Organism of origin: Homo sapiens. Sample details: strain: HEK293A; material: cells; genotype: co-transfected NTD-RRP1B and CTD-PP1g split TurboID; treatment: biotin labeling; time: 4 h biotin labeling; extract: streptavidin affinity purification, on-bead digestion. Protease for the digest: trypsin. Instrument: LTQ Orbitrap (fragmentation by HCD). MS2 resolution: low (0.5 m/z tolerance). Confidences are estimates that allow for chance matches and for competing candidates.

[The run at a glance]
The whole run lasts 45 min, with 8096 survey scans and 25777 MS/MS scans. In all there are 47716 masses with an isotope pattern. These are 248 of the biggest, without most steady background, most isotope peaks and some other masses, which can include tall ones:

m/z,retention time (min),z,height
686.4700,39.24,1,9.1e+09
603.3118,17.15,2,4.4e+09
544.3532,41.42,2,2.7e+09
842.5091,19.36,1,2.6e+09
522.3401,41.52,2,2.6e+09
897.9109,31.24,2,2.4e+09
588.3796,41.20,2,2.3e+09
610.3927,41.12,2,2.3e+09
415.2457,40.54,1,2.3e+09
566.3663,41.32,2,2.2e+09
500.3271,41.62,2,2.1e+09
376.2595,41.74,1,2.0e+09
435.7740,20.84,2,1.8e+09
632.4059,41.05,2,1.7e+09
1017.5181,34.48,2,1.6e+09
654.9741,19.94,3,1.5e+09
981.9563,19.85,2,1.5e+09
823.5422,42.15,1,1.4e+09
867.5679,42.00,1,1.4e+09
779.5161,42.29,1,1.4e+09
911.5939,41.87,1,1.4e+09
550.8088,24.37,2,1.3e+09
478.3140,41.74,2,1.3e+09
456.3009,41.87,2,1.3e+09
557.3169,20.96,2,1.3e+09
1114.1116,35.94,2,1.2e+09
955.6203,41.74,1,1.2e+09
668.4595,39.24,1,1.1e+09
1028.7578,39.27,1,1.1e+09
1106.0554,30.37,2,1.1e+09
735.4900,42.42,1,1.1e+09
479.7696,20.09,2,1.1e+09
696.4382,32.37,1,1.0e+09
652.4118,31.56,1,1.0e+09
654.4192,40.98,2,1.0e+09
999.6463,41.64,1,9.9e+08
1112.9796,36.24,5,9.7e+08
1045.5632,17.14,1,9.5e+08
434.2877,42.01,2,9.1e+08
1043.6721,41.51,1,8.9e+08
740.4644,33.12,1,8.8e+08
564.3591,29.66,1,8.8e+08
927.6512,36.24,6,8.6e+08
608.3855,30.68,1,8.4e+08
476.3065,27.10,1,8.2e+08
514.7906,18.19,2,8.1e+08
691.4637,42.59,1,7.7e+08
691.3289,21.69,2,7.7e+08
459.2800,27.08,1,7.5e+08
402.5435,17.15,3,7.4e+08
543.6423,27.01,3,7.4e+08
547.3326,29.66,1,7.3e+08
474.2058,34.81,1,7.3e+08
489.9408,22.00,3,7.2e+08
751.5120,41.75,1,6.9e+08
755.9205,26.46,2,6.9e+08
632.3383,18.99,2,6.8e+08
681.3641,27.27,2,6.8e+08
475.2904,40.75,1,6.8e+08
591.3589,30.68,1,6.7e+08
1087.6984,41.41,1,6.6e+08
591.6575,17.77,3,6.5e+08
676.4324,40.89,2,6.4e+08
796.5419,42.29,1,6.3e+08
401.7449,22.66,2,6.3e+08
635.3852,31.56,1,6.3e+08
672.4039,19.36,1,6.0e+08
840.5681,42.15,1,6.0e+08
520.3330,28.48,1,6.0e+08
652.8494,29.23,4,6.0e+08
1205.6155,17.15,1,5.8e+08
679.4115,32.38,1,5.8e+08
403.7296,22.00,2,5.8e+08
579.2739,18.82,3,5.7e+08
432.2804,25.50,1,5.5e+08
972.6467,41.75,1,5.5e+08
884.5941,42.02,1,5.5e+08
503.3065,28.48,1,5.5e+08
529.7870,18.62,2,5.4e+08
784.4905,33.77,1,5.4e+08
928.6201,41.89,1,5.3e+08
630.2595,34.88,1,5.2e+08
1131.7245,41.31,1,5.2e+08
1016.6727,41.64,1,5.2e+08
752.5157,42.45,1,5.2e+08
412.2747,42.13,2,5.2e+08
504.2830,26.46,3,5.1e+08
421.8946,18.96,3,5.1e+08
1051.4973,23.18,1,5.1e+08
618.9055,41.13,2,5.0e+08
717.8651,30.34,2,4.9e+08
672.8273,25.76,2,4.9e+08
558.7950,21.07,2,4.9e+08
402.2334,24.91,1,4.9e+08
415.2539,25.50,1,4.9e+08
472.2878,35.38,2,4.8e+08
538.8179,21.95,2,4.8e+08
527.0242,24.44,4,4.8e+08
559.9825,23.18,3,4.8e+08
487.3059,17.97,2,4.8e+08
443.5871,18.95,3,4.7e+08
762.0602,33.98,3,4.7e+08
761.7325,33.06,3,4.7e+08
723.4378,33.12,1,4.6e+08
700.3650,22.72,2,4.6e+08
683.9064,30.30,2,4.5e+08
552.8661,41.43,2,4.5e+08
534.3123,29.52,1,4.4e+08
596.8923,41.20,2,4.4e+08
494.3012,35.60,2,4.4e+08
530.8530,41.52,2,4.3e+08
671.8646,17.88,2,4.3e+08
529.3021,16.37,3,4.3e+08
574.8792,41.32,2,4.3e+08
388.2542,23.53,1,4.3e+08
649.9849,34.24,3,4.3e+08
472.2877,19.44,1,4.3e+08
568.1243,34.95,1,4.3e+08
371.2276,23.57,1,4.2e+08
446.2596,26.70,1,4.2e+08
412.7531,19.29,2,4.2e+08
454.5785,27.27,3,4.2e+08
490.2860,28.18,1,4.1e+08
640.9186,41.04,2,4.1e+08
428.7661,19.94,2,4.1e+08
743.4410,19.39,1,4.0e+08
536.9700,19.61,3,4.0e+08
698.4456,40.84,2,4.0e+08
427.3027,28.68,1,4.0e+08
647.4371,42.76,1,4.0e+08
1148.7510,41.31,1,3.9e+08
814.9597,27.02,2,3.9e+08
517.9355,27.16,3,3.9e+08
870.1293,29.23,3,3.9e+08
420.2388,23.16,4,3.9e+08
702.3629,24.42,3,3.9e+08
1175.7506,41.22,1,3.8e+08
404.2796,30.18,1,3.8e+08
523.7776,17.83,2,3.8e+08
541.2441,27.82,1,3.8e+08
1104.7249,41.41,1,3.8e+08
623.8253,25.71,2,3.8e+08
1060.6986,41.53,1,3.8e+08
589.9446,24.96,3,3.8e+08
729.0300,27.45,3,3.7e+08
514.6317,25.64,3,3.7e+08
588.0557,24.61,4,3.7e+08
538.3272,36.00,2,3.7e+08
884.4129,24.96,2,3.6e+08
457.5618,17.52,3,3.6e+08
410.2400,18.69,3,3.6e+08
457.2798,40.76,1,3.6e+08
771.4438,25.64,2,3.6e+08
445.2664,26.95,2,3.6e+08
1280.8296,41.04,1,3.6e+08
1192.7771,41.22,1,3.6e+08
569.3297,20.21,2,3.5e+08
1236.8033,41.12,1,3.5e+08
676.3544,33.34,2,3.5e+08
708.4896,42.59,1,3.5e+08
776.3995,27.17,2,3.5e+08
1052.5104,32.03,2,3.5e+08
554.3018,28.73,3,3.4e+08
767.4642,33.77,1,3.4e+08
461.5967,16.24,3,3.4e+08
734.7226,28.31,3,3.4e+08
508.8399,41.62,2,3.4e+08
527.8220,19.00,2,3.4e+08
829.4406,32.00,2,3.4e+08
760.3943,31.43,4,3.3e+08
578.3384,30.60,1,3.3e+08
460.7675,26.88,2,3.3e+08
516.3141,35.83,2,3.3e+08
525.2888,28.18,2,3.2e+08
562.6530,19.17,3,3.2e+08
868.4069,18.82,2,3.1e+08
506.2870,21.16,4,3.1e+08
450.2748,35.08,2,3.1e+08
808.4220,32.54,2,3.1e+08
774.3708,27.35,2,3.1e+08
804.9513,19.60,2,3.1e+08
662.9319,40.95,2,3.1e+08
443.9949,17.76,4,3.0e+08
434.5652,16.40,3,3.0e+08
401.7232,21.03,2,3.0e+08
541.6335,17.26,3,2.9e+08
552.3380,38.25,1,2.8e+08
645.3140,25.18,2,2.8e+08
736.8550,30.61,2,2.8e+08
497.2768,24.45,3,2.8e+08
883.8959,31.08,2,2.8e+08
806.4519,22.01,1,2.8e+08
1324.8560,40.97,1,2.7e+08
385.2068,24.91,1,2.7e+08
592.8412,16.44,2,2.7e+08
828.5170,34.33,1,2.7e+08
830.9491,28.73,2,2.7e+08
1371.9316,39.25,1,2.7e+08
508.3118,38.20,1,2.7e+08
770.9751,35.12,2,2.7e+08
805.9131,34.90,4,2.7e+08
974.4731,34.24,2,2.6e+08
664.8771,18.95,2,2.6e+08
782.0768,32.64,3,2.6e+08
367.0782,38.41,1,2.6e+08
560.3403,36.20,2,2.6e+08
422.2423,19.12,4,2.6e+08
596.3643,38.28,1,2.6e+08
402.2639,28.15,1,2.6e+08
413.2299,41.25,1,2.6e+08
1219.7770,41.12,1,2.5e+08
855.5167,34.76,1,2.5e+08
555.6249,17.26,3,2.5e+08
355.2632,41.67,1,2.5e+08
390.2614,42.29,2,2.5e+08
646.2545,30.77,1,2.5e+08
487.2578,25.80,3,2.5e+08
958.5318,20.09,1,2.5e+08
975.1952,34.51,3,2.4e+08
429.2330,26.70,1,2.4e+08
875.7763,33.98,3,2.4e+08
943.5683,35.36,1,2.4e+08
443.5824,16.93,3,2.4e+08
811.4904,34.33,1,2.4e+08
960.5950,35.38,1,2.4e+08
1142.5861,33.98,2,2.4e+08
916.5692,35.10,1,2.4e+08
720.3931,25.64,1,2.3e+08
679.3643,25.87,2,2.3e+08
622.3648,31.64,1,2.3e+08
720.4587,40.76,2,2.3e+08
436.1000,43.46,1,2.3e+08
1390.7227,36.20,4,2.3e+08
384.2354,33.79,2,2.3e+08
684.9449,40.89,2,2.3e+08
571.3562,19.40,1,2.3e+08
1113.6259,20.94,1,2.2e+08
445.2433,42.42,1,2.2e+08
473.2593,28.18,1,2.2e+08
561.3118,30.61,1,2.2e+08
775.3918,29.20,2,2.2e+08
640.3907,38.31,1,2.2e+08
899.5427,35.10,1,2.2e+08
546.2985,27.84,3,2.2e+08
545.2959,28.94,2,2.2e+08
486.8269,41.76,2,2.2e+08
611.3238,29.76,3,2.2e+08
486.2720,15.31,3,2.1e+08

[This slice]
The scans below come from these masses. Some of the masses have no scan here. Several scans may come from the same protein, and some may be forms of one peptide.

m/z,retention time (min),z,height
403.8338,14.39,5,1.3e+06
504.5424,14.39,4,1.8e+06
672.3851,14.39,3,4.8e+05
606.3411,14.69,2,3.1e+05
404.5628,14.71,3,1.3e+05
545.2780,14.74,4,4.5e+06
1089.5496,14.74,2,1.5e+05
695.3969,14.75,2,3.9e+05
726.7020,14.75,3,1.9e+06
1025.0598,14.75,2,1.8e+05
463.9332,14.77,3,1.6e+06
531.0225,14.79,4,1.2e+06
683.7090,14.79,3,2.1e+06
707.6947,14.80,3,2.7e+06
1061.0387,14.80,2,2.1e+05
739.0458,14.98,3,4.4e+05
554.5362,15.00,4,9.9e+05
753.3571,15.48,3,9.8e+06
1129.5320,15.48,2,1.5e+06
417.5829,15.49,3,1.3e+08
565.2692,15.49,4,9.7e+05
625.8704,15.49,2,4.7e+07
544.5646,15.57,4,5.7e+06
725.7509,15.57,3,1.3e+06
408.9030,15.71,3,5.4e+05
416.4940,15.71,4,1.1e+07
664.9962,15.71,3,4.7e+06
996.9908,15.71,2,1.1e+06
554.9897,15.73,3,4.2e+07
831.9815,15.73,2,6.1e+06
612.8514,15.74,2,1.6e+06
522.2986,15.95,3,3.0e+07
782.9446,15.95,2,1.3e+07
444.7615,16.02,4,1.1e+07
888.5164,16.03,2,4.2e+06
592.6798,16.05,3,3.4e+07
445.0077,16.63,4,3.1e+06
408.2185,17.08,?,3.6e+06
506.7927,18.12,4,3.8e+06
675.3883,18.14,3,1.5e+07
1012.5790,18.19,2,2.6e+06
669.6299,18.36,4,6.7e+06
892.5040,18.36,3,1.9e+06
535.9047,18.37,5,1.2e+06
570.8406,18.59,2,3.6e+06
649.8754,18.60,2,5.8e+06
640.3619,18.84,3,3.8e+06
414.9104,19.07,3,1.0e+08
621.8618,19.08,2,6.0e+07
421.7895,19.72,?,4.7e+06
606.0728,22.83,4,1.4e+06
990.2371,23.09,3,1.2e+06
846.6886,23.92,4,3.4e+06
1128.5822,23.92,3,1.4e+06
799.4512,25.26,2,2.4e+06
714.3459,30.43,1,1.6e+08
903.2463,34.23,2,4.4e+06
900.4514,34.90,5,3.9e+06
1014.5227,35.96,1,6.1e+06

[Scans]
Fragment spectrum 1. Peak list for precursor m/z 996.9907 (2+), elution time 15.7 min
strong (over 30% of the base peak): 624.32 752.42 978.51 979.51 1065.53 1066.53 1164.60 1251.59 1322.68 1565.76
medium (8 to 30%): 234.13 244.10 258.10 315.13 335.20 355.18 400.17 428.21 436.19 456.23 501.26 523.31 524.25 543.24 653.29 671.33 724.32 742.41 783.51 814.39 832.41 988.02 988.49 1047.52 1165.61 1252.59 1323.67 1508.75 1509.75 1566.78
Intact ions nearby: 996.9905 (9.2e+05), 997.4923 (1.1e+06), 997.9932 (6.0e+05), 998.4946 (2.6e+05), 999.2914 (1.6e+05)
Best candidate: LGAGEGGEASVSPEKTSTTSK
Confidence in the match: 0.99
Other possibilities: none
Fragment assignments: y2 = 234.13, y3 = 335.20, a5 = 400.17, b5 = 428.21, y4 = 436.19, y5 = 523.31, y6 = 624.32, b8-H2O = 653.29, b8 = 671.33, b9-H2O = 724.32, b9 = 742.41, y7 = 752.42, y16++ = 783.51, y9 = 978.51, y9 13C = 979.51, parent-H2O++ = 988.02, y10-H2O = 1047.52, y10 = 1065.53, y10 13C = 1066.53, y11 = 1164.60, y11 13C = 1165.61, y12 = 1251.59, y12 13C = 1252.59, y13 = 1322.68, y13 13C = 1323.67, y15 = 1508.75, y15 13C = 1509.75, y16 = 1565.76, y16 13C = 1566.78

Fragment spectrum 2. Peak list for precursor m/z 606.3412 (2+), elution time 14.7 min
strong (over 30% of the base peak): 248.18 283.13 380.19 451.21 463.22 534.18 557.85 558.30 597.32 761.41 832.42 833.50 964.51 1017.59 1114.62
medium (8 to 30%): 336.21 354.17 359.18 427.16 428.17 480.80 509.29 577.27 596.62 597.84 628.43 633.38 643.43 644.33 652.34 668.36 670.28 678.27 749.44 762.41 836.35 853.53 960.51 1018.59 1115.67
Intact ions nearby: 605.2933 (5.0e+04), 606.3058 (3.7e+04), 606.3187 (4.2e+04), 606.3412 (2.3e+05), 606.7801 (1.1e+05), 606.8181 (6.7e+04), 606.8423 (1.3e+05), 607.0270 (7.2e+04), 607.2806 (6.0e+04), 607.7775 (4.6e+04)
Best candidate: PPGKAGAVASQTK
Confidence in the match: 0.99
Other possibilities: none
Fragment assignments: y2 = 248.18, y3-NH3 = 359.18, b4 = 380.19, b5 = 451.21, y4 = 463.22, y10++ = 480.80, y11++ = 509.29, y5 = 534.18, y12++ = 557.85, parent-H2O++ = 597.32, y6 = 633.38, b8 = 678.27, b9 = 749.44, y8 = 761.41, y8 13C = 762.41, y9 = 832.42, y9 13C = 833.50, b10 = 836.35, y10 = 960.51, b11 = 964.51, y11 = 1017.59, y11 13C = 1018.59, y12 = 1114.62, y12 13C = 1115.67

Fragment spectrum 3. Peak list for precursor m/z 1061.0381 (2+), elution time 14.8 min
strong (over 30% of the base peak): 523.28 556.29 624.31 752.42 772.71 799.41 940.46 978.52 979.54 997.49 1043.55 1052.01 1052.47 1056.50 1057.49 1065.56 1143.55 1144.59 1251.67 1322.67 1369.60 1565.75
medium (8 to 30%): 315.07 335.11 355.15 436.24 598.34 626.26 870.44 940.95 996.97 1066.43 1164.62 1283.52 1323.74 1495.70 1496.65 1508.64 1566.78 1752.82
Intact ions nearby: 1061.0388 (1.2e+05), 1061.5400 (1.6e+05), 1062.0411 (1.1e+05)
Relative to scan 1, the neutral mass is about 128.09 Da heavier. Recurring here: scan 1's y7, y9, y10, y11, y12, y13, y15 and y16. Moved by the same mass: that scan's b5 to 556.29 (b6 here), b8 to 799.41 (b9 here), b9 to 870.44 (b10 here).
Best candidate: KLGAGEGGEASVSPEKTSTTSK
Confidence in the match: 0.99
Other possibilities: none
Fragment assignments: y3 = 335.11, y4 = 436.24, y5 = 523.28, b6 = 556.29, y6 = 624.31, y12++ = 626.26, y7 = 752.42, b9 = 799.41, b10 = 870.44, y20++ or b11-NH3 = 940.46, y9 = 978.52, y9 13C = 979.54, y21++ = 997.49, parent-H2O++ = 1052.47, b12 = 1056.50, y10 = 1065.56, y10 13C = 1066.43, b13 = 1143.55, b13 13C = 1144.59, y11 = 1164.62, y12 = 1251.67, y13 = 1322.67, y13 13C = 1323.74, b15 = 1369.60, y15 = 1508.64, y16 = 1565.75, y16 13C = 1566.78

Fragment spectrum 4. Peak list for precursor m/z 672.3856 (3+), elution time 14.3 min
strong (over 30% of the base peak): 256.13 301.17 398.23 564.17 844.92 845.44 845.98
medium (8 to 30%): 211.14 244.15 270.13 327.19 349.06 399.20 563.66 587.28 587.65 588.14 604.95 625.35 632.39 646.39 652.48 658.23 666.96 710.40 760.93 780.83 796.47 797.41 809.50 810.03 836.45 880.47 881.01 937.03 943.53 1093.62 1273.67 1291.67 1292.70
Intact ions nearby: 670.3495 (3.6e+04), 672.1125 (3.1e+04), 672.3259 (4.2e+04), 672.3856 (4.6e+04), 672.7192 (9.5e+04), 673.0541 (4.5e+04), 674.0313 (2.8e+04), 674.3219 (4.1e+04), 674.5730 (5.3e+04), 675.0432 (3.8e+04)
Best candidate: AALAPAKESPRKGAAPTPPGK
Confidence in the match: 0.99
Other possibilities: none
Fragment assignments: b3 = 256.13, y3 = 301.17, b4 = 327.19, y4 = 398.23, y4 13C = 399.20, y17+++ = 563.66, y18+++ = 587.65, b19+++ = 604.95, y19+++ = 625.35, y13++ = 632.39, b15++ = 710.40, y15++ = 760.93, y16++ = 796.47, b17++ = 809.50, y17++ = 845.44, y18++ = 880.47, y19++ = 937.03

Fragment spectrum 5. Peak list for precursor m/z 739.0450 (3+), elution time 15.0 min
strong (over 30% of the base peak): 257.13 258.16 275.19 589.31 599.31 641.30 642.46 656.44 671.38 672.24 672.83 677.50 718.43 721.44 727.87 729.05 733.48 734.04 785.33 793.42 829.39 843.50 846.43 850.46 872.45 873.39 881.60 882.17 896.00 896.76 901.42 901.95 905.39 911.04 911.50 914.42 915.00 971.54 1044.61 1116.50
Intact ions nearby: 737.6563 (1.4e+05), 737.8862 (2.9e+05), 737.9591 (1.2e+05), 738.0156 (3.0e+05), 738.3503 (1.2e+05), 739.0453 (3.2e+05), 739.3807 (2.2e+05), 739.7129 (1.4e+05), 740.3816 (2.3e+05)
Best candidate: KGKGSLGSQGAKDEPEEELQK
Confidence in the match: 0.90
Other possibilities: none
Fragment assignments: y2-H2O = 257.13, y2 = 275.19, b14++ = 672.24, y19+++ = 677.50, b16++ = 785.33, b9 = 843.50, y7 = 872.45, b18++ = 914.42, y9 = 1116.50

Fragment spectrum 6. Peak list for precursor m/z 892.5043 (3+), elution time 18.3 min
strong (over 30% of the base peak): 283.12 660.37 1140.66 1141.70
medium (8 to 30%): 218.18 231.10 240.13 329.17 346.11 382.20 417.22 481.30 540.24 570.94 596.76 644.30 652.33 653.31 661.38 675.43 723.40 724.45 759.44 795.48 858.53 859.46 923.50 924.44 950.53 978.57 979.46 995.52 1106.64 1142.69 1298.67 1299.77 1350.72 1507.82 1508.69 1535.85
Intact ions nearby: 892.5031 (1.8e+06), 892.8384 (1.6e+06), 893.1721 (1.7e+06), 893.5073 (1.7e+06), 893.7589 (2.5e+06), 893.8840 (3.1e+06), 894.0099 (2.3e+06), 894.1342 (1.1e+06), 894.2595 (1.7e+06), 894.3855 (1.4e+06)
Best candidate: ANPAAARAPSAKGTISAPGKVVTAAAQAK
Confidence in the match: 0.90
Other possibilities: none
Fragment assignments: y2 = 218.18, b3 = 283.12, y3-NH3 = 329.17, y3 = 346.11, y4 = 417.22, y12++ = 570.94, b7 = 652.33, y7 = 660.37, y7 13C = 661.38, y22+++ = 675.43, b8 = 723.40, y8 = 759.44, y9 = 858.53, b11 = 978.57, b11 13C = 979.46, b12 = 1106.64, y12 = 1140.66, y12 13C = 1141.70, y14 = 1298.67, y14 13C = 1299.77, b17 = 1535.85

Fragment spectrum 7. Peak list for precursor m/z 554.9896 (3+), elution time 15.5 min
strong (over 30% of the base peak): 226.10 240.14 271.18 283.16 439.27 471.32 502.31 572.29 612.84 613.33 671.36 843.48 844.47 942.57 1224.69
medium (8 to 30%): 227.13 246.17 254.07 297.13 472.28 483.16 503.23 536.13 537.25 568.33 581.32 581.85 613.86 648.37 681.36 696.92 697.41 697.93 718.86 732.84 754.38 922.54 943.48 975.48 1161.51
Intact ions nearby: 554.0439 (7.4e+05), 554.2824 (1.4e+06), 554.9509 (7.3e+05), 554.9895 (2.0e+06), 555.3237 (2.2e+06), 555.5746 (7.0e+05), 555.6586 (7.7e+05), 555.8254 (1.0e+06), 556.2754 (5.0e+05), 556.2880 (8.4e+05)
Best candidate: KAAPAPGKVGDVTPQVK
Confidence in the match: 0.99
Other possibilities: none
Fragment assignments: y2 = 246.17, b3-NH3 = 254.07, b3 = 271.18, b7++ = 297.13, b5 or b10++ = 439.27, y4 = 471.32, y4 13C = 472.28, y5 = 572.29, y12++ = 612.84, y13++ = 648.37, y6 = 671.36, y14++ = 696.92, y15++ = 732.84, y8 = 843.48, y8 13C = 844.47, y9 = 942.57, y9 13C = 943.48, b11-NH3 = 975.48, y12 = 1224.69

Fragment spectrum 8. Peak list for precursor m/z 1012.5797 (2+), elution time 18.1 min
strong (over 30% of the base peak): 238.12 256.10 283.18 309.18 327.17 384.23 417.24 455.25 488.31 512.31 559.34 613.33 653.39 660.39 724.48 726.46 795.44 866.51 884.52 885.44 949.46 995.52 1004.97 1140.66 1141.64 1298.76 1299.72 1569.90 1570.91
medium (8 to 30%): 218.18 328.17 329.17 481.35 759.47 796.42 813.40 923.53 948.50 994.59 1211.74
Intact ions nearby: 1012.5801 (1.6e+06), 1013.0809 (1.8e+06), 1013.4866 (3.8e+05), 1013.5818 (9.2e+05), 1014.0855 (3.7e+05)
Compared with scan 6, the neutral mass is about 651.35 Da lighter. Recurring here: scan 6's y2, y4, y7, y8, y12 and y14. Shifted by that mass: scan 6's b11 to 327.17 (b4 here), b12 to 455.25 (b5 here), b17 to 884.52 (b10 here).
Best candidate: APSAKGTISAPGKVVTAAAQAK
Confidence in the match: 0.99
Other possibilities: none
Fragment assignments: y2 = 218.18, b3-H2O = 238.12, b3 = 256.10, b4-H2O = 309.18, b4 = 327.17, y4 = 417.24, b5 = 455.25, y5 = 488.31, b6 = 512.31, y6 = 559.34, b7 = 613.33, y7 = 660.39, b8 = 726.46, y8 = 759.47, b9-H2O = 795.44, b9 = 813.40, b10-H2O = 866.51, b10 = 884.52, y12 = 1140.66, y12 13C = 1141.64, y13 = 1211.74, y14 = 1298.76, y14 13C = 1299.72, y17 = 1569.90, y17 13C = 1570.91

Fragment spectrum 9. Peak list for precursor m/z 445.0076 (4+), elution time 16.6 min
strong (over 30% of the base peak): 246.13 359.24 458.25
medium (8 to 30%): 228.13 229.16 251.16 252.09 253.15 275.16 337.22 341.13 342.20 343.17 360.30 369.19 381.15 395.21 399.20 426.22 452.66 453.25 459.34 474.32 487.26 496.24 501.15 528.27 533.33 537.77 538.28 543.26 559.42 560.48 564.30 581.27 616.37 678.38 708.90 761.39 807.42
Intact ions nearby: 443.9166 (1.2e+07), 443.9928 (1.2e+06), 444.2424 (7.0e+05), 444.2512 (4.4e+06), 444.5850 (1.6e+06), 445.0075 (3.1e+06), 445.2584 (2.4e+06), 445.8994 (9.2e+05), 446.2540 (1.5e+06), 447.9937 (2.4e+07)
Best candidate: VKPPVRNPQN[Deamidated]STVLAR
Confidence in the match: 0.50
Other possibilities: VKPPVR[Deamidated]NPQNSTVLAR (confidence 0.20); VKPPVRN[Deamidated]PQNSTVLAR (confidence 0.15)
Too few site-determining ions to place the modification firmly.
Fragment assignments for the first candidate: b2 = 228.13, y2 = 246.13, y3 = 359.24, y3 13C = 360.30, y7++ = 381.15, y4 = 458.25, y4 13C = 459.34, y5 = 559.42, y12++ = 678.38, y7 = 761.39

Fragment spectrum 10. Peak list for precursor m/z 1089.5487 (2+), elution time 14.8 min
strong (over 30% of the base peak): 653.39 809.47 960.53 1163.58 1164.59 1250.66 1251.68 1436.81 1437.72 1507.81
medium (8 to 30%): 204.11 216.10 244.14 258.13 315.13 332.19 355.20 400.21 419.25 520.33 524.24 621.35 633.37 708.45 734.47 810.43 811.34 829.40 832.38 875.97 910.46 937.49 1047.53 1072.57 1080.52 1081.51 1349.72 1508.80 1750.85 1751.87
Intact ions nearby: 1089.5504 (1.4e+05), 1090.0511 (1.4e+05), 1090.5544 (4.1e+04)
Compared with scan 1, the neutral mass is about 185.12 Da heavier. Shifted by that mass: scan 1's y2 to 419.25 (y4 here), y3 to 520.33 (y5 here), y4 to 621.35 (y6 here), y5 to 708.45 (y7 here), y6 to 809.47 (y8 here).
Best candidate: LGAGEGGEASVSPEKTSTTSKGK
Confidence in the match: 0.99
Other possibilities: none
Fragment assignments: y2 = 204.11, y3-NH3 = 315.13, y3 = 332.19, a5 = 400.21, y4 = 419.25, y5 = 520.33, b7-H2O = 524.24, y6 = 621.35, b8-H2O = 653.39, y7 = 708.45, y8 = 809.47, y8 13C = 810.43, b10 = 829.40, y18++ = 875.97, b11-H2O = 910.46, y9 = 937.49, parent-H2O++ = 1080.52, y11 = 1163.58, y11 13C = 1164.59, y12 = 1250.66, y12 13C = 1251.68, y13 = 1349.72, y14 = 1436.81, y14 13C = 1437.72, y15 = 1507.81, y15 13C = 1508.80, y18 = 1750.85, y18 13C = 1751.87

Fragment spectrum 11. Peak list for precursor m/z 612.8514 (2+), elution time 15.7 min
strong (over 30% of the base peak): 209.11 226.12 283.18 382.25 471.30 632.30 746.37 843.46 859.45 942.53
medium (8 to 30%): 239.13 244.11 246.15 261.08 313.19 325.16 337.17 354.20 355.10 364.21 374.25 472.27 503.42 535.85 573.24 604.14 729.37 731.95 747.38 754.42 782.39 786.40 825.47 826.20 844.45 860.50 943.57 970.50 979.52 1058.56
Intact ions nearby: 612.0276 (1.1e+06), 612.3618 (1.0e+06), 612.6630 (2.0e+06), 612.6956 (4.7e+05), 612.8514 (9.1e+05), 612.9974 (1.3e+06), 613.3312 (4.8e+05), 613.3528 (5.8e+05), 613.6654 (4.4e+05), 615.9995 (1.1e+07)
Against scan 7, this peptide measures about 438.26 Da lighter. The two peak together, so the shorter may have broken off the longer in the ion source. Shared peaks include that scan's y2, y4, y8 and y9. Moved by the same mass: scan 7's y12 to 786.40 (y7 here).
Best candidate: PGKVGDVTPQVK
Confidence in the match: 0.99
Other possibilities: none
Fragment assignments: y2 = 246.15, b3 = 283.18, a4 = 354.20, b4-H2O = 364.21, y3 = 374.25, b4 = 382.25, y4 = 471.30, y4 13C = 472.27, y10++ = 535.85, parent-H2O++ = 604.14, b8 = 754.42, y7 = 786.40, y8-H2O = 825.47, y8 = 843.46, y8 13C = 844.45, y9 = 942.53, y9 13C = 943.57, b10 = 979.52

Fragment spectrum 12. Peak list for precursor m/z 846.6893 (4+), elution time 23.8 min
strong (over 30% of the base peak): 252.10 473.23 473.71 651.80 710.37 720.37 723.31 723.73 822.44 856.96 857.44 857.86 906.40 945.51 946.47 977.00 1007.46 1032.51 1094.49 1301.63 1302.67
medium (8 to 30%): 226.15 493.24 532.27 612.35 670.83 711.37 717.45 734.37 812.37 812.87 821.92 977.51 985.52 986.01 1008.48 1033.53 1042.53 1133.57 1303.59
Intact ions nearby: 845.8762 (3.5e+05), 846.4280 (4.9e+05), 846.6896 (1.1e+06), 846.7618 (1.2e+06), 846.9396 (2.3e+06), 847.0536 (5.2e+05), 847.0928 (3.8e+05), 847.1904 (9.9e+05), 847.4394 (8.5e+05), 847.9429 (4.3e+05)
Best candidate: ISDGKKQEGPATQVDSAVGTLPATSPQSTSVQAK
Confidence in the match: 0.90
Other possibilities: none
Fragment assignments: y9++ or a5 = 473.23, y5 = 532.27, b6-NH3 = 612.35, b13++ = 670.83, y7 = 720.37, b16-H2O++ = 812.37, b17++ = 856.96, b18++ = 906.40, y9 = 945.51, y9 13C = 946.47, b20++ = 985.52, y10 = 1032.51, b21++ = 1042.53, b11-NH3 = 1094.49, y11 = 1133.57, y13 = 1301.63, y13 13C = 1302.67

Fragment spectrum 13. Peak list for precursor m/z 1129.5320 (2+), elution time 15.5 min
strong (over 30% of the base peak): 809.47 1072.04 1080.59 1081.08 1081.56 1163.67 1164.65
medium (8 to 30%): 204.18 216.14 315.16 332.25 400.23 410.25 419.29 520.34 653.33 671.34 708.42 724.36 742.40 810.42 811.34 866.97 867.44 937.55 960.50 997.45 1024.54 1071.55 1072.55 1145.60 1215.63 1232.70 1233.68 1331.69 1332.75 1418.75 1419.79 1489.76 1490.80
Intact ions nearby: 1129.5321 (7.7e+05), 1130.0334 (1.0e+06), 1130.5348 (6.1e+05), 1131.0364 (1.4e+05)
Against scan 10, this peptide measures about 79.97 Da heavier. The peaks in common include that scan's y2, y3, y4, y5, y7, y8, y9 and y11.
Best candidate: LGAGEGGEASVS[Phospho]PEKTSTTSKGK
Confidence in the match: 0.95
Other possibilities: none
Fragment assignments: y2 = 204.18, y3-NH3 = 315.16, y3 = 332.25, a5 = 400.23, b5-H2O = 410.25, y4 = 419.29, y5 = 520.34, b8-H2O = 653.33, b8 = 671.34, y7 = 708.42, b9-H2O = 724.36, b9 = 742.40, y8 = 809.47, y8 13C = 810.42, y18-H3PO4++ = 866.97, y9 = 937.55, b12-H3PO4 = 997.45, parent-H3PO4++ = 1080.59, y11-H2O = 1145.60, y11 = 1163.67, y11 13C = 1164.65, y12-H3PO4 = 1232.70, y12-H3PO4 13C = 1233.68, y13-H3PO4 = 1331.69, y13-H3PO4 13C = 1332.75, y14-H3PO4 = 1418.75, y14-H3PO4 13C = 1419.79, y15-H3PO4 = 1489.76, y15-H3PO4 13C = 1490.80

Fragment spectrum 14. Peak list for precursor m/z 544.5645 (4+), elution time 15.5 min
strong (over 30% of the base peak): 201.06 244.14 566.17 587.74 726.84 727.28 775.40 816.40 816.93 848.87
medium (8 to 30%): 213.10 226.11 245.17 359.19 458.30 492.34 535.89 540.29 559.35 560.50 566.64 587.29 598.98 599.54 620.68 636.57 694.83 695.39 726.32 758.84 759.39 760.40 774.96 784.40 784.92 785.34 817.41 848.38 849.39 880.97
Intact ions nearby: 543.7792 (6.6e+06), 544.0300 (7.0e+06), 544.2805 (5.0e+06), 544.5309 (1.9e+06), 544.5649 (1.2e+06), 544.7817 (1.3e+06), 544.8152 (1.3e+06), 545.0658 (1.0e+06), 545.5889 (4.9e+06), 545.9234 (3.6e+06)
Best candidate: SPSKVKPPVRNPQNSTVLAR
Confidence in the match: 0.90
Other possibilities: none
Fragment assignments: b4++ = 201.06, a3 = 244.14, y3 = 359.19, y4 = 458.30, parent-H2O++++ = 540.29, y5 = 559.35, y13++ = 726.84, y7 = 760.40, y14++ = 775.40

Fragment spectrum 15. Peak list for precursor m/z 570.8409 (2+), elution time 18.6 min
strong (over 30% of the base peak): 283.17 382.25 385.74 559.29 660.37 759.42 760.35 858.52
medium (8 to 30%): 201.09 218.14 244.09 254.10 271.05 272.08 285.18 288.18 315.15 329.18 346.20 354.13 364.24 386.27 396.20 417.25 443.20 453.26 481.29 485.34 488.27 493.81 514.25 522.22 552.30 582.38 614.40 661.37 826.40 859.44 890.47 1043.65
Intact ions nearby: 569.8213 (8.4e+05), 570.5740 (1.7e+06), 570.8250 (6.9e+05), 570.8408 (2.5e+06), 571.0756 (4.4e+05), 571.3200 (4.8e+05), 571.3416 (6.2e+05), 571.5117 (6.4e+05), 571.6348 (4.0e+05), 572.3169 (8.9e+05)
Against scan 8, this peptide measures about 883.48 Da lighter. The peaks in common include that scan's y2, y4, y5, y6, y7 and y8.
Best candidate: PGKVVTAAAQAK
Confidence in the match: 0.99
Other possibilities: none
Fragment assignments: y2-NH3 = 201.09, y2 = 218.14, b3 = 283.17, y3-NH3 = 329.18, y3 = 346.20, b4-H2O = 364.24, b4 = 382.25, y4 = 417.25, a5 or b10-H2O++ = 453.26, b5 = 481.29, y5 = 488.27, y10++ = 493.81, y11++ = 522.22, y6 = 559.29, b6 = 582.38, y7 = 660.37, y7 13C = 661.37, y8 = 759.42, y8 13C = 760.35, y9 = 858.52, y9 13C = 859.44, y11 = 1043.65

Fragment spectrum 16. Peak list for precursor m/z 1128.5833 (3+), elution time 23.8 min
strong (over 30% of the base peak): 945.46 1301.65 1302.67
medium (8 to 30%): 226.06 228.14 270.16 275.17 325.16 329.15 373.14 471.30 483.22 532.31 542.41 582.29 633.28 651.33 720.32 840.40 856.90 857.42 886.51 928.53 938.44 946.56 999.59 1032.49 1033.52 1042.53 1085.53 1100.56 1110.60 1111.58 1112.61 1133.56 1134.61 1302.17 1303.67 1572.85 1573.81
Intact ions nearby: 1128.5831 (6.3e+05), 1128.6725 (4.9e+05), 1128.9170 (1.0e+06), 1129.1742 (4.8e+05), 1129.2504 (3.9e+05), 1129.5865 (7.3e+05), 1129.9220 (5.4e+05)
The same neutral mass as scan 12, in a different charge state and at about the same time. Shared peaks include that scan's b17++, b21++, y5, y9, y10, y11 and y13.
Best candidate: ISDGKKQEGPATQVDSAVGTLPATSPQSTSVQAK
Confidence in the match: 0.90
Other possibilities: none
Fragment assignments: y3-NH3 = 329.15, b4 = 373.14, b5-H2O = 483.22, y5 = 532.31, y6 = 633.28, y7 or b14++ = 720.32, b17++ = 857.42, b8 = 886.51, y9-NH3 = 928.53, y9 = 945.46, y9 13C = 946.56, y10 = 1032.49, y10 13C = 1033.52, b21++ = 1042.53, b11 = 1111.58, b11 13C = 1112.61, y11 = 1133.56, y11 13C = 1134.61, y13 = 1301.65, y16 = 1572.85, y16 13C = 1573.81

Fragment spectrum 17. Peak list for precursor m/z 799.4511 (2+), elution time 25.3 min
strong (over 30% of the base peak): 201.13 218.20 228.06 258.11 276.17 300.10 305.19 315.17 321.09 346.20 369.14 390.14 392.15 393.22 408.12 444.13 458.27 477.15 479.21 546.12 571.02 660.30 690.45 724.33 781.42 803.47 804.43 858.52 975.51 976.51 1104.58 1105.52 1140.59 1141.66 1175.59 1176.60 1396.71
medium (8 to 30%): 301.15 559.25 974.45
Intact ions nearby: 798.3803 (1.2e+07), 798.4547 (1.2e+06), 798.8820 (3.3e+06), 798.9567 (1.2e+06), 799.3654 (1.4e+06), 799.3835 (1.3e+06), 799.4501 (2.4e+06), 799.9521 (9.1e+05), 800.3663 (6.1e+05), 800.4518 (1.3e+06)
Best candidate: [Formyl]-GTISAPGKVVTAAAQAK
Confidence in the match: 0.25
Other possibilities: GT[Formyl]ISAPGKVVTAAAQAK (confidence 0.10)
Too few site-determining ions to place the modification firmly.
Fragment assignments for the first candidate: y2 = 218.20, b3 = 300.10, y3 = 346.20, b4-H2O = 369.14, b5 = 458.27, y6 = 559.25, y12++ = 571.02, y7 = 660.30, y9 = 858.52, y12 = 1140.59, y12 13C = 1141.66

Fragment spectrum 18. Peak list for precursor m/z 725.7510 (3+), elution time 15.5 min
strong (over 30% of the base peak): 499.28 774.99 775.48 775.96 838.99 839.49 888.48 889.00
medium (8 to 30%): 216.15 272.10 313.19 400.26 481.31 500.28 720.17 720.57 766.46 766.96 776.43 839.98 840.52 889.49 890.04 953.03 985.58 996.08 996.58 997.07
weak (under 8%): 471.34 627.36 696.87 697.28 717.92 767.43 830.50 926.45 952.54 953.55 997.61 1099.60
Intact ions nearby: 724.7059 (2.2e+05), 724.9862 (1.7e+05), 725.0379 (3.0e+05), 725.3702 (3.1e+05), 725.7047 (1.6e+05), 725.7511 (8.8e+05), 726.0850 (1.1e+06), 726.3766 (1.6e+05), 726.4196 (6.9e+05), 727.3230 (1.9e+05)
Best candidate: SPSKVKPPVRNPQNSTVLAR
Confidence in the match: 0.90
Other possibilities: none
Fragment assignments: b3 = 272.10, b4 = 400.26, a5 = 471.34, b5-H2O = 481.31, b5 = 499.28, b5 13C = 500.28, b6 = 627.36, y19+++ = 696.87, parent-H2O+++ = 720.17, y14++ = 774.99, y15++ = 838.99, y8 = 888.48, y16++ = 889.00, y17++ = 953.03, y9 = 985.58, y18++ = 996.58, y10 = 1099.60

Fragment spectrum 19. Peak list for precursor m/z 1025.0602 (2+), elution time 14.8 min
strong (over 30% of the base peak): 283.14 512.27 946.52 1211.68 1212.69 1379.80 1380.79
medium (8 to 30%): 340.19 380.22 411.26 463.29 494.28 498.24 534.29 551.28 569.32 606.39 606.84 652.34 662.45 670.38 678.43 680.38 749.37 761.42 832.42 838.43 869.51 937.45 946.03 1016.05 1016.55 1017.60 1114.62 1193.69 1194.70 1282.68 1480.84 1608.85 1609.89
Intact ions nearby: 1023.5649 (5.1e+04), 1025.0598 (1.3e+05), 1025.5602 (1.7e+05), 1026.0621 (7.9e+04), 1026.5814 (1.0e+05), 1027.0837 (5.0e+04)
Against scan 2, the neutral mass is about 837.44 Da heavier. The peaks in common include that scan's y4, y5, y8, y9, y11 and y12.
Best candidate: GTPGKGATPAPPGKAGAVASQTK
Confidence in the match: 0.99
Other possibilities: none
Fragment assignments: y4 = 463.29, b6 = 498.24, y5 = 534.29, b7-H2O = 551.28, b7 = 569.32, y13++ = 606.39, b8-H2O = 652.34, b8 = 670.38, b9-H2O = 749.37, y8 = 761.42, y9 = 832.42, b10 = 838.43, y21++ = 946.52, parent-H2O++ = 1016.05, y11 = 1017.60, y12 = 1114.62, y13-H2O = 1193.69, y13-H2O 13C = 1194.70, y13 = 1211.68, y13 13C = 1212.69, y14 = 1282.68, y15 = 1379.80, y15 13C = 1380.79, y16 = 1480.84, y18 = 1608.85, y18 13C = 1609.89

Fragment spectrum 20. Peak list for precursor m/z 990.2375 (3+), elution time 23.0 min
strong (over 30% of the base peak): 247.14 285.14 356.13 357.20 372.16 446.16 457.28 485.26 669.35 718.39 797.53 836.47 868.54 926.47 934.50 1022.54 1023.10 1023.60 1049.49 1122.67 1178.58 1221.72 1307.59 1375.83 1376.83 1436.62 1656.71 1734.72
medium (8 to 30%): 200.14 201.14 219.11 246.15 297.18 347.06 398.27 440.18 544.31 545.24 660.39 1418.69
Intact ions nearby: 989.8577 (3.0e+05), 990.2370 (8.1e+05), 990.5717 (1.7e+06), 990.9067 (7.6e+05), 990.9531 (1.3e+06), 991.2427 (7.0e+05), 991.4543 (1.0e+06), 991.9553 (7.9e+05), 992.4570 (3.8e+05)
Best candidate: SLGNILQAKPTSSPAKGPPQKAGPVAVQVK
Confidence in the match: 0.90
Other possibilities: none
Fragment assignments: y2 = 246.15, y3-NH3 = 357.20, b4 = 372.16, b5 = 485.26, y5 = 544.31, y13++ = 660.39, y8 = 797.53, y17++ = 836.47, y9 = 868.54, b10 or y21++ = 1022.54, y12 = 1221.72, y14 = 1375.83, y14 13C = 1376.83

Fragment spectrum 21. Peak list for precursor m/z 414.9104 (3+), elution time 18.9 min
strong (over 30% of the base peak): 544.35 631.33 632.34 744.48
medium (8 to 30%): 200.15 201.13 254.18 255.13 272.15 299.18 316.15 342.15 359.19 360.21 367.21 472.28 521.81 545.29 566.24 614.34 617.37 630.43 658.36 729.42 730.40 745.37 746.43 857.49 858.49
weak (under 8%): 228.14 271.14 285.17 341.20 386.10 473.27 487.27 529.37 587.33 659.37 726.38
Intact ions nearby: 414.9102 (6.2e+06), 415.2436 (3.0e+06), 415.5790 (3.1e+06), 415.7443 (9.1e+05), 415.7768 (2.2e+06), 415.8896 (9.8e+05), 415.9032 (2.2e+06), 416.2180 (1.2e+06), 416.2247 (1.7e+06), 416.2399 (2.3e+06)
Best candidate: TVANLLSGKSPR
Confidence in the match: 0.99
Other possibilities: none
Fragment assignments: b2 = 201.13, b3-H2O or y2-H2O = 254.18, y2-NH3 or b3-NH3 = 255.13, y2 or b3 = 272.15, y6++ = 316.15, y3-NH3 = 342.15, y3 = 359.19, b4 = 386.10, y4 = 487.27, y10++ = 521.81, y5 = 544.35, y5 13C = 545.29, y6-NH3 = 614.34, y6 = 631.33, y6 13C = 632.34, y7-H2O = 726.38, y7 = 744.48, y7 13C = 745.37, y8 = 857.49, y8 13C = 858.49

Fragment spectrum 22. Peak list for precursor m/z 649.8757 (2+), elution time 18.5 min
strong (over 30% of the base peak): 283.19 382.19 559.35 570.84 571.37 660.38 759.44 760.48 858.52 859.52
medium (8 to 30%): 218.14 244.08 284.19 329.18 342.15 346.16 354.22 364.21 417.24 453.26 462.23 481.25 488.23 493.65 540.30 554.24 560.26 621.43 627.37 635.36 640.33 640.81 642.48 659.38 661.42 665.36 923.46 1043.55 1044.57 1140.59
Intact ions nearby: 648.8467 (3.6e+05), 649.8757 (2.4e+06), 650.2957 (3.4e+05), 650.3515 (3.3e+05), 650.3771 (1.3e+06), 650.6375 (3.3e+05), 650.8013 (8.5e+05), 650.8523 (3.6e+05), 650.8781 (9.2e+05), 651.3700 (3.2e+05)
Compared with scan 15, the neutral mass is about 158.07 Da heavier. The two peak together, so the shorter may have broken off the longer in the ion source. Recurring here: scan 15's y3, y4, y5, y6, y7, y8, y9 and y11. Moved by the same mass: scan 15's b4 to 540.30 (b6 here).
Best candidate: SAPGKVVTAAAQAK
Confidence in the match: 0.99
Other possibilities: none
Fragment assignments: y2 = 218.14, y3-NH3 = 329.18, y3 = 346.16, y4 = 417.24, y5 = 488.23, b6 = 540.30, y6 = 559.35, y12++ = 570.84, b7-H2O = 621.43, parent-H2O++ = 640.81, y7 = 660.38, y7 13C = 661.42, y8 = 759.44, y8 13C = 760.48, y9 = 858.52, y9 13C = 859.52, y11 = 1043.55, y11 13C = 1044.57, y12 = 1140.59

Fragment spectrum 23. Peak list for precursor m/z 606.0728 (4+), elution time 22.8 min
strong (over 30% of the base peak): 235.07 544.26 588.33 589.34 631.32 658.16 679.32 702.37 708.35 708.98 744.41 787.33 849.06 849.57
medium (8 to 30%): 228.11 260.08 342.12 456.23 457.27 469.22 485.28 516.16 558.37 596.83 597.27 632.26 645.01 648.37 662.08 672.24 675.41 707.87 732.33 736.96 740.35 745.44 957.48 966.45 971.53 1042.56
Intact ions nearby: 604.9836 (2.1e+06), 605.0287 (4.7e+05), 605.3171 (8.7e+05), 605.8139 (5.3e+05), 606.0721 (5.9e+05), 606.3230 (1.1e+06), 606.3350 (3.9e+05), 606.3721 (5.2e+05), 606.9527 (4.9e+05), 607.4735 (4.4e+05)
Relative to scan 21, this peptide measures about 1178.55 Da heavier. The peaks in common include that scan's y5, y6 and y7.
Best candidate: TGNSMPHPATGKTVANLLSGKSPR
Confidence in the match: 0.90
Other possibilities: none
Fragment assignments: b4-H2O or y3-NH3 = 342.12, y4-H2O = 469.22, y5 = 544.26, b6 = 588.33, y6 = 631.32, y6 13C = 632.26, y7 = 744.41, y7 13C = 745.44, y17++ = 849.06, y19-NH3++ or y19-H2O++ = 957.48, a10 or y19++ = 966.45, y9 = 971.53, y10 = 1042.56

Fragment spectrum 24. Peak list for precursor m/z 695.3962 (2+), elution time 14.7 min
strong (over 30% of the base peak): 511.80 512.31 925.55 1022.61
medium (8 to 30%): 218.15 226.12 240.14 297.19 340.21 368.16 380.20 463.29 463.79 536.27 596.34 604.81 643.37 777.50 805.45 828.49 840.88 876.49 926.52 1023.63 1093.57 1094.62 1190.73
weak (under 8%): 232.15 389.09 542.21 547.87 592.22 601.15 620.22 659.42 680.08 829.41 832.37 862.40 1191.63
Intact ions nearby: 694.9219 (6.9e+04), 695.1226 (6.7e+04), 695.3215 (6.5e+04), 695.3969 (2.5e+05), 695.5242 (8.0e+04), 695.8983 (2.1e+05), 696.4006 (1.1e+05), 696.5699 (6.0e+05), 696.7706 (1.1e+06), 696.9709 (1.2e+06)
Best candidate: GAAPAPPGKTGPAVAK
Confidence in the match: 0.99
Other possibilities: none
Fragment assignments: y2 = 218.15, b4 = 297.19, a5 = 340.21, b5 = 368.16, y10++ = 463.29, y11++ = 511.80, y6 = 542.21, y13++ = 596.34, y7 = 643.37, y9 = 828.49, y9 13C = 829.41, y10 = 925.55, y10 13C = 926.52, y11 = 1022.61, y11 13C = 1023.63, y12 = 1093.57, y13 = 1190.73, y13 13C = 1191.63

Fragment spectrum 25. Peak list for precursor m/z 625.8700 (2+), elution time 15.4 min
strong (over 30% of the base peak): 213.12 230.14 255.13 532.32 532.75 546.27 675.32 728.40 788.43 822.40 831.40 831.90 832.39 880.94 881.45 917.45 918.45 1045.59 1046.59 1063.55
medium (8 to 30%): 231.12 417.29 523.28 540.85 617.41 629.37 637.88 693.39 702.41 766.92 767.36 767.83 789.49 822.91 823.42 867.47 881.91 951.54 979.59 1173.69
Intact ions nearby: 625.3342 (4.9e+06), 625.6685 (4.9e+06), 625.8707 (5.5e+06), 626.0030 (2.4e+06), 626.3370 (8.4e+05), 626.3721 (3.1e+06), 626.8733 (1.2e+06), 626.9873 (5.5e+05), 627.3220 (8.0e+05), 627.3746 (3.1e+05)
Best candidate: VAPVRVGTQAPR
Confidence in the match: 0.90
Other possibilities: none
Fragment assignments: b5 = 523.28, y10++ = 540.85, y6 = 629.37, y7 = 728.40, y8-NH3 = 867.47, a10 = 951.54, b10 = 979.59

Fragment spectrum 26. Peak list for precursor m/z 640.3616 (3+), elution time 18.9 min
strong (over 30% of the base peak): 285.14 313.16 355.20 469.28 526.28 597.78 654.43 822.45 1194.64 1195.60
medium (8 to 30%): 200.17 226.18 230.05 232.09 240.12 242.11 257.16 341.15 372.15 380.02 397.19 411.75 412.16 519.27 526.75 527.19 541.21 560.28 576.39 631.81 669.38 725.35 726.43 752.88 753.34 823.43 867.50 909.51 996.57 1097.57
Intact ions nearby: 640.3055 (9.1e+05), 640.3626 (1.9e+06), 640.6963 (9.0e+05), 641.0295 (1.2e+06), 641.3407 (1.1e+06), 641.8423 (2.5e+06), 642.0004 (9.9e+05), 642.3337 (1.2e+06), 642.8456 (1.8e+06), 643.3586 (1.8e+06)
Best candidate: GNILQAKPTSSPAKGPPQK
Confidence in the match: 0.99
Other possibilities: none
Fragment assignments: a3 or y2-H2O = 257.16, b3 = 285.14, y3-NH3 = 355.20, y3 = 372.15, b8++ or y8++ = 411.75, y4 = 469.28, y5 or b5 = 526.28, y12++ or b12++ = 597.78, y6 = 654.43, y7 or b7 = 725.35, y15-NH3++ or y15-H2O++ = 752.88, y8 or b8 = 822.45, y9 = 909.51, y10 = 996.57, y11 or b11 = 1097.57, y12 or b12 = 1194.64

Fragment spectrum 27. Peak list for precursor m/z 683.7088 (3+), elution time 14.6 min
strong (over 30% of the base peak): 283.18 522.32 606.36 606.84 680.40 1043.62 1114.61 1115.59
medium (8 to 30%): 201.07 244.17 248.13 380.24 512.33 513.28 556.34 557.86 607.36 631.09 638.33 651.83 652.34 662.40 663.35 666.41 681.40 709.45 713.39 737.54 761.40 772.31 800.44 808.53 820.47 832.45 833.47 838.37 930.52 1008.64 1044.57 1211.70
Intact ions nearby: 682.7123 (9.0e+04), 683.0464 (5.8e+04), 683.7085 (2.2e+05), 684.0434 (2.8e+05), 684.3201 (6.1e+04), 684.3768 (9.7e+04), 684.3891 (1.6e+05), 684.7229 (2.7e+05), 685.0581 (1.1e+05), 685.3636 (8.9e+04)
The same neutral mass as scan 19, at another charge and at about the same time. Shared peaks include that scan's b10, y8, y9, y12, y13 and y13++.
Best candidate: GTPGKGATPAPPGKAGAVASQTK
Confidence in the match: 0.60
Other possibilities: none
Fragment assignments: y2 = 248.13, y12++ = 557.86, y13++ = 606.36, y21+++ = 631.09, b8-H2O = 652.34, y8 = 761.40, b10-H2O = 820.47, y9 = 832.45, y9 13C = 833.47, b10 = 838.37, y12 = 1114.61, y12 13C = 1115.59, y13 = 1211.70

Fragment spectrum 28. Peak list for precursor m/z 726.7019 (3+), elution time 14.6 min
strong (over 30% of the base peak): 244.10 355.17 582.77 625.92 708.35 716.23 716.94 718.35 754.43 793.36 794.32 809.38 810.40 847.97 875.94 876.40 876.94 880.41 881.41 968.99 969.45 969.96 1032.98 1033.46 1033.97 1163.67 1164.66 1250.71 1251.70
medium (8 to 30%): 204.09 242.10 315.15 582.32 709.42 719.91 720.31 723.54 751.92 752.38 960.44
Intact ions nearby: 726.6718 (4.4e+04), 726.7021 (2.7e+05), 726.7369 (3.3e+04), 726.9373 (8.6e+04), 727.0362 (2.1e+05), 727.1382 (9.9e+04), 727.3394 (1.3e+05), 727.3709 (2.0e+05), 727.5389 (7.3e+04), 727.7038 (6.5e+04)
Same neutral mass as scan 10, at another charge and at about the same time. The peaks in common include that scan's y2, y7, y8, y11, y12 and y18++.
Best candidate: LGAGEGGEASVSPEKTSTTSKGK
Confidence in the match: 0.90
Other possibilities: none
Fragment assignments: y2 = 204.09, b3 = 242.10, y3-NH3 = 315.15, y11++ = 582.77, y12++ = 625.92, y7 = 708.35, y15++ = 754.43, y8 = 809.38, y8 13C = 810.40, y18++ = 876.40, b19++ = 880.41, y20-NH3++ or y20-H2O++ = 960.44, y20++ = 969.45, y22++ = 1033.46, y11 = 1163.67, y11 13C = 1164.66, y12 = 1250.71, y12 13C = 1251.70

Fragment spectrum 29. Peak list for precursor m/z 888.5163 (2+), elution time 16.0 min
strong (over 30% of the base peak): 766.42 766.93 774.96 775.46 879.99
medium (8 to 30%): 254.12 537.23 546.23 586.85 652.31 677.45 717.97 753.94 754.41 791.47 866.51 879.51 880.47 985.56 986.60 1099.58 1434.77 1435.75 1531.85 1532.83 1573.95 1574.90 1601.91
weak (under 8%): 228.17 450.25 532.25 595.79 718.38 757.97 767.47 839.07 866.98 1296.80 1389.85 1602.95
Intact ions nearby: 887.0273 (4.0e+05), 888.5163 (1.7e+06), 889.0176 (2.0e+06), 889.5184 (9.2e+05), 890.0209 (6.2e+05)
Against scan 18, this peptide measures about 399.21 Da lighter. The peaks in common include that scan's y9, y10, y14++ and y15++.
Best candidate: VKPPVRNPQNSTVLAR
Confidence in the match: 0.90
Other possibilities: none
Fragment assignments: b6 = 677.45, b14++ or y14-H2O++ = 766.42, y14++ = 774.96, b7 = 791.47, y15++ = 839.07, parent-H2O++ = 879.99, parent-NH3++ = 880.47, y9 = 985.56, y9 13C = 986.60, y10 = 1099.58, a13 = 1389.85, y13-NH3 = 1434.77, y13-NH3 13C = 1435.75, y14-NH3 = 1531.85, y14-NH3 13C = 1532.83, a15 = 1573.95, b15 = 1601.91, b15 13C = 1602.95

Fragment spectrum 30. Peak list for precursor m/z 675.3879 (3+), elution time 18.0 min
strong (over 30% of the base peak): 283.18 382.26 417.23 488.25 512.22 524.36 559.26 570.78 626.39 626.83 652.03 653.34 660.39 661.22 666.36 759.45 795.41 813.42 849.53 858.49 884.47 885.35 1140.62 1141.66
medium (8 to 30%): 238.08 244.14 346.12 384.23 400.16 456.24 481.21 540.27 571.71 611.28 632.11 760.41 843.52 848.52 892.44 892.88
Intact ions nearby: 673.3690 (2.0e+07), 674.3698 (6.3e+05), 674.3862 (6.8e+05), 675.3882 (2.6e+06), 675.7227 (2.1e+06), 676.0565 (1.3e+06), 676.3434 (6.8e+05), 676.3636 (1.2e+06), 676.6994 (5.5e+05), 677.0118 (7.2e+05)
The same neutral mass as scan 8, at another charge and at about the same time. The peaks in common include scan 8's b9, b10, y4, y5, y6, y7, y8 and y12.
Best candidate: APSAKGTISAPGKVVTAAAQAK
Confidence in the match: 0.99
Other possibilities: none
Fragment assignments: b3-H2O = 238.08, y3 = 346.12, y4-NH3 = 400.16, y4 = 417.23, y5 = 488.25, b6 = 512.22, y6 = 559.26, y12++ = 570.78, b21+++ = 626.83, y21+++ = 652.03, y7 = 660.39, y7 13C = 661.22, y8 = 759.45, y8 13C = 760.41, b9-H2O or b18-H2O++ = 795.41, b9 = 813.42, y18++ = 849.53, y9 = 858.49, b10 = 884.47, b10 13C = 885.35, y12 = 1140.62, y12 13C = 1141.66

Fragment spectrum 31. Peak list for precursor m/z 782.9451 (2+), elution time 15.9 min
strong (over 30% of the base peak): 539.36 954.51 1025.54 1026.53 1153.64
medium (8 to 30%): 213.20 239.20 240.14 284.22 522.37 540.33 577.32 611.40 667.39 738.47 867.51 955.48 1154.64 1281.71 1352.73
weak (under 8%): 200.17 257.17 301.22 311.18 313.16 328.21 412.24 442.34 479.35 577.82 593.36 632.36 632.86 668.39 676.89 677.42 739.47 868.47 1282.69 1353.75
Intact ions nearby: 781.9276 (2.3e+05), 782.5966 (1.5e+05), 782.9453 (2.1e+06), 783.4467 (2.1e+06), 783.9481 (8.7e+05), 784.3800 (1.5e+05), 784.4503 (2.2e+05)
Best candidate: VLAQKASEAQPPVAR
Confidence in the match: 0.99
Other possibilities: none
Fragment assignments: b2 = 213.20, b3 = 284.22, y3-NH3 = 328.21, b4 = 412.24, y4 = 442.34, b5-H2O = 522.37, y5 = 539.36, b5 = 540.33, y11++ = 577.32, b6-H2O = 593.36, b6 = 611.40, y12-H2O++ = 632.36, y6 = 667.39, y6 13C = 668.39, y13++ = 676.89, y7 = 738.47, y7 13C = 739.47, y8 = 867.51, y8 13C = 868.47, y9 = 954.51, y9 13C = 955.48, y10 = 1025.54, y11 = 1153.64, y11 13C = 1154.64, y12 = 1281.71, y12 13C = 1282.69, y13 = 1352.73, y13 13C = 1353.75

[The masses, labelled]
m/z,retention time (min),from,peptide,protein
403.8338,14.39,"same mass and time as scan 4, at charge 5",AALAPAKESPRKGAAPTPPGK,TCOF1
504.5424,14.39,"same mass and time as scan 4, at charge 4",AALAPAKESPRKGAAPTPPGK,TCOF1
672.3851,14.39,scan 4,AALAPAKESPRKGAAPTPPGK,TCOF1
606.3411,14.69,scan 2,PPGKAGAVASQTK,TCOF1
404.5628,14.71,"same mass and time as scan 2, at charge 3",PPGKAGAVASQTK,TCOF1
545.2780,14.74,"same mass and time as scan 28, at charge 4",LGAGEGGEASVSPEKTSTTSKGK,TCOF1
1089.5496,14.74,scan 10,LGAGEGGEASVSPEKTSTTSKGK,TCOF1
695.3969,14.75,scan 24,GAAPAPPGKTGPAVAK,TCOF1
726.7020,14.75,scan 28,LGAGEGGEASVSPEKTSTTSKGK,TCOF1
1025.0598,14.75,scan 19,GTPGKGATPAPPGKAGAVASQTK,TCOF1
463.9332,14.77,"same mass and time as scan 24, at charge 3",GAAPAPPGKTGPAVAK,TCOF1
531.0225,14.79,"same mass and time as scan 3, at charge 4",KLGAGEGGEASVSPEKTSTTSK,TCOF1
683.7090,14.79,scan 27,GTPGKGATPAPPGKAGAVASQTK (uncertain),"TCOF1, if the peptide is right"
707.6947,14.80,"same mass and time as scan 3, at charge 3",KLGAGEGGEASVSPEKTSTTSK,TCOF1
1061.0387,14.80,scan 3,KLGAGEGGEASVSPEKTSTTSK,TCOF1
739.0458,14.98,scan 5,KGKGSLGSQGAKDEPEEELQK,TCOF1
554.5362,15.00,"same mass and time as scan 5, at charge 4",KGKGSLGSQGAKDEPEEELQK,TCOF1
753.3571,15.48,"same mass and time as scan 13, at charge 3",LGAGEGGEASVS[Phospho]PEKTSTTSKGK,TCOF1
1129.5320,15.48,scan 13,LGAGEGGEASVS[Phospho]PEKTSTTSKGK,TCOF1
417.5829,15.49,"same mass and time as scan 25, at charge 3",VAPVRVGTQAPR,TCOF1
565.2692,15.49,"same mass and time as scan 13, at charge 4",LGAGEGGEASVS[Phospho]PEKTSTTSKGK,TCOF1
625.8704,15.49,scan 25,VAPVRVGTQAPR,TCOF1
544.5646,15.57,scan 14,SPSKVKPPVRNPQNSTVLAR,TCOF1
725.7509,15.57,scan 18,SPSKVKPPVRNPQNSTVLAR,TCOF1
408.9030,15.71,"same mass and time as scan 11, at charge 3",PGKVGDVTPQVK,TCOF1
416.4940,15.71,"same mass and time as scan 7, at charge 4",KAAPAPGKVGDVTPQVK,TCOF1
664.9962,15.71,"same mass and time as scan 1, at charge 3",LGAGEGGEASVSPEKTSTTSK,TCOF1
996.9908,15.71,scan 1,LGAGEGGEASVSPEKTSTTSK,TCOF1
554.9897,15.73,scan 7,KAAPAPGKVGDVTPQVK,TCOF1
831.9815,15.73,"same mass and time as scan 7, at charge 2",KAAPAPGKVGDVTPQVK,TCOF1
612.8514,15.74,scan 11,PGKVGDVTPQVK,TCOF1
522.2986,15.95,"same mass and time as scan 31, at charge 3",VLAQKASEAQPPVAR,TCOF1
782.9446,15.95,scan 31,VLAQKASEAQPPVAR,TCOF1
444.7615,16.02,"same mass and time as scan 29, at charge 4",VKPPVRNPQNSTVLAR,TCOF1
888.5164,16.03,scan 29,VKPPVRNPQNSTVLAR,TCOF1
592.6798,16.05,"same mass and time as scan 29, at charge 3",VKPPVRNPQNSTVLAR,TCOF1
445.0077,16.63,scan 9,VKPPVRNPQN[Deamidated]STVLAR (uncertain),"TCOF1, if the peptide is right"
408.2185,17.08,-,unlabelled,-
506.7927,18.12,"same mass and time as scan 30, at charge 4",APSAKGTISAPGKVVTAAAQAK,TCOF1
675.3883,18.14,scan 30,APSAKGTISAPGKVVTAAAQAK,TCOF1
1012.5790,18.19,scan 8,APSAKGTISAPGKVVTAAAQAK,TCOF1
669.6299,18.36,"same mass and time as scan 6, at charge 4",ANPAAARAPSAKGTISAPGKVVTAAAQAK,TCOF1
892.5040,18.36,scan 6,ANPAAARAPSAKGTISAPGKVVTAAAQAK,TCOF1
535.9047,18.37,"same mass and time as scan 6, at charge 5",ANPAAARAPSAKGTISAPGKVVTAAAQAK,TCOF1
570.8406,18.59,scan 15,PGKVVTAAAQAK,TCOF1
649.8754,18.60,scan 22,SAPGKVVTAAAQAK,TCOF1
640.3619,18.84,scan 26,GNILQAKPTSSPAKGPPQK,TCOF1
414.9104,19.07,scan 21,TVANLLSGKSPR,TCOF1
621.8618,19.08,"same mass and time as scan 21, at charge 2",TVANLLSGKSPR,TCOF1
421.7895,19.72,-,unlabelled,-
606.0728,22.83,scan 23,TGNSMPHPATGKTVANLLSGKSPR,TCOF1
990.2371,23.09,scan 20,SLGNILQAKPTSSPAKGPPQKAGPVAVQVK,TCOF1
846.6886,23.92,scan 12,ISDGKKQEGPATQVDSAVGTLPATSPQSTSVQAK,a variant or close relative of TCOF1
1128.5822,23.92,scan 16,ISDGKKQEGPATQVDSAVGTLPATSPQSTSVQAK,a variant or close relative of TCOF1
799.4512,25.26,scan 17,[Formyl]-GTISAPGKVVTAAAQAK (only a guess),"TCOF1, if the peptide is right"
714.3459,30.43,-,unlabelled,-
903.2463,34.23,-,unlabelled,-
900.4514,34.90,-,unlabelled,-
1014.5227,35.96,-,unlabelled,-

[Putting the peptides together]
- Scans 1, 2, 3, 4, 5, 6, 7, 8, 10, 11, 12, 13, 14, 15, 16, 18, 19, 20, 21, 22, 23, 24, 25, 26, 28, 29, 30 and 31: 23 peptides of Treacle protein (TCOF1, Q13428) or of its close relatives. Scans 9, 17 and 27 may belong here too.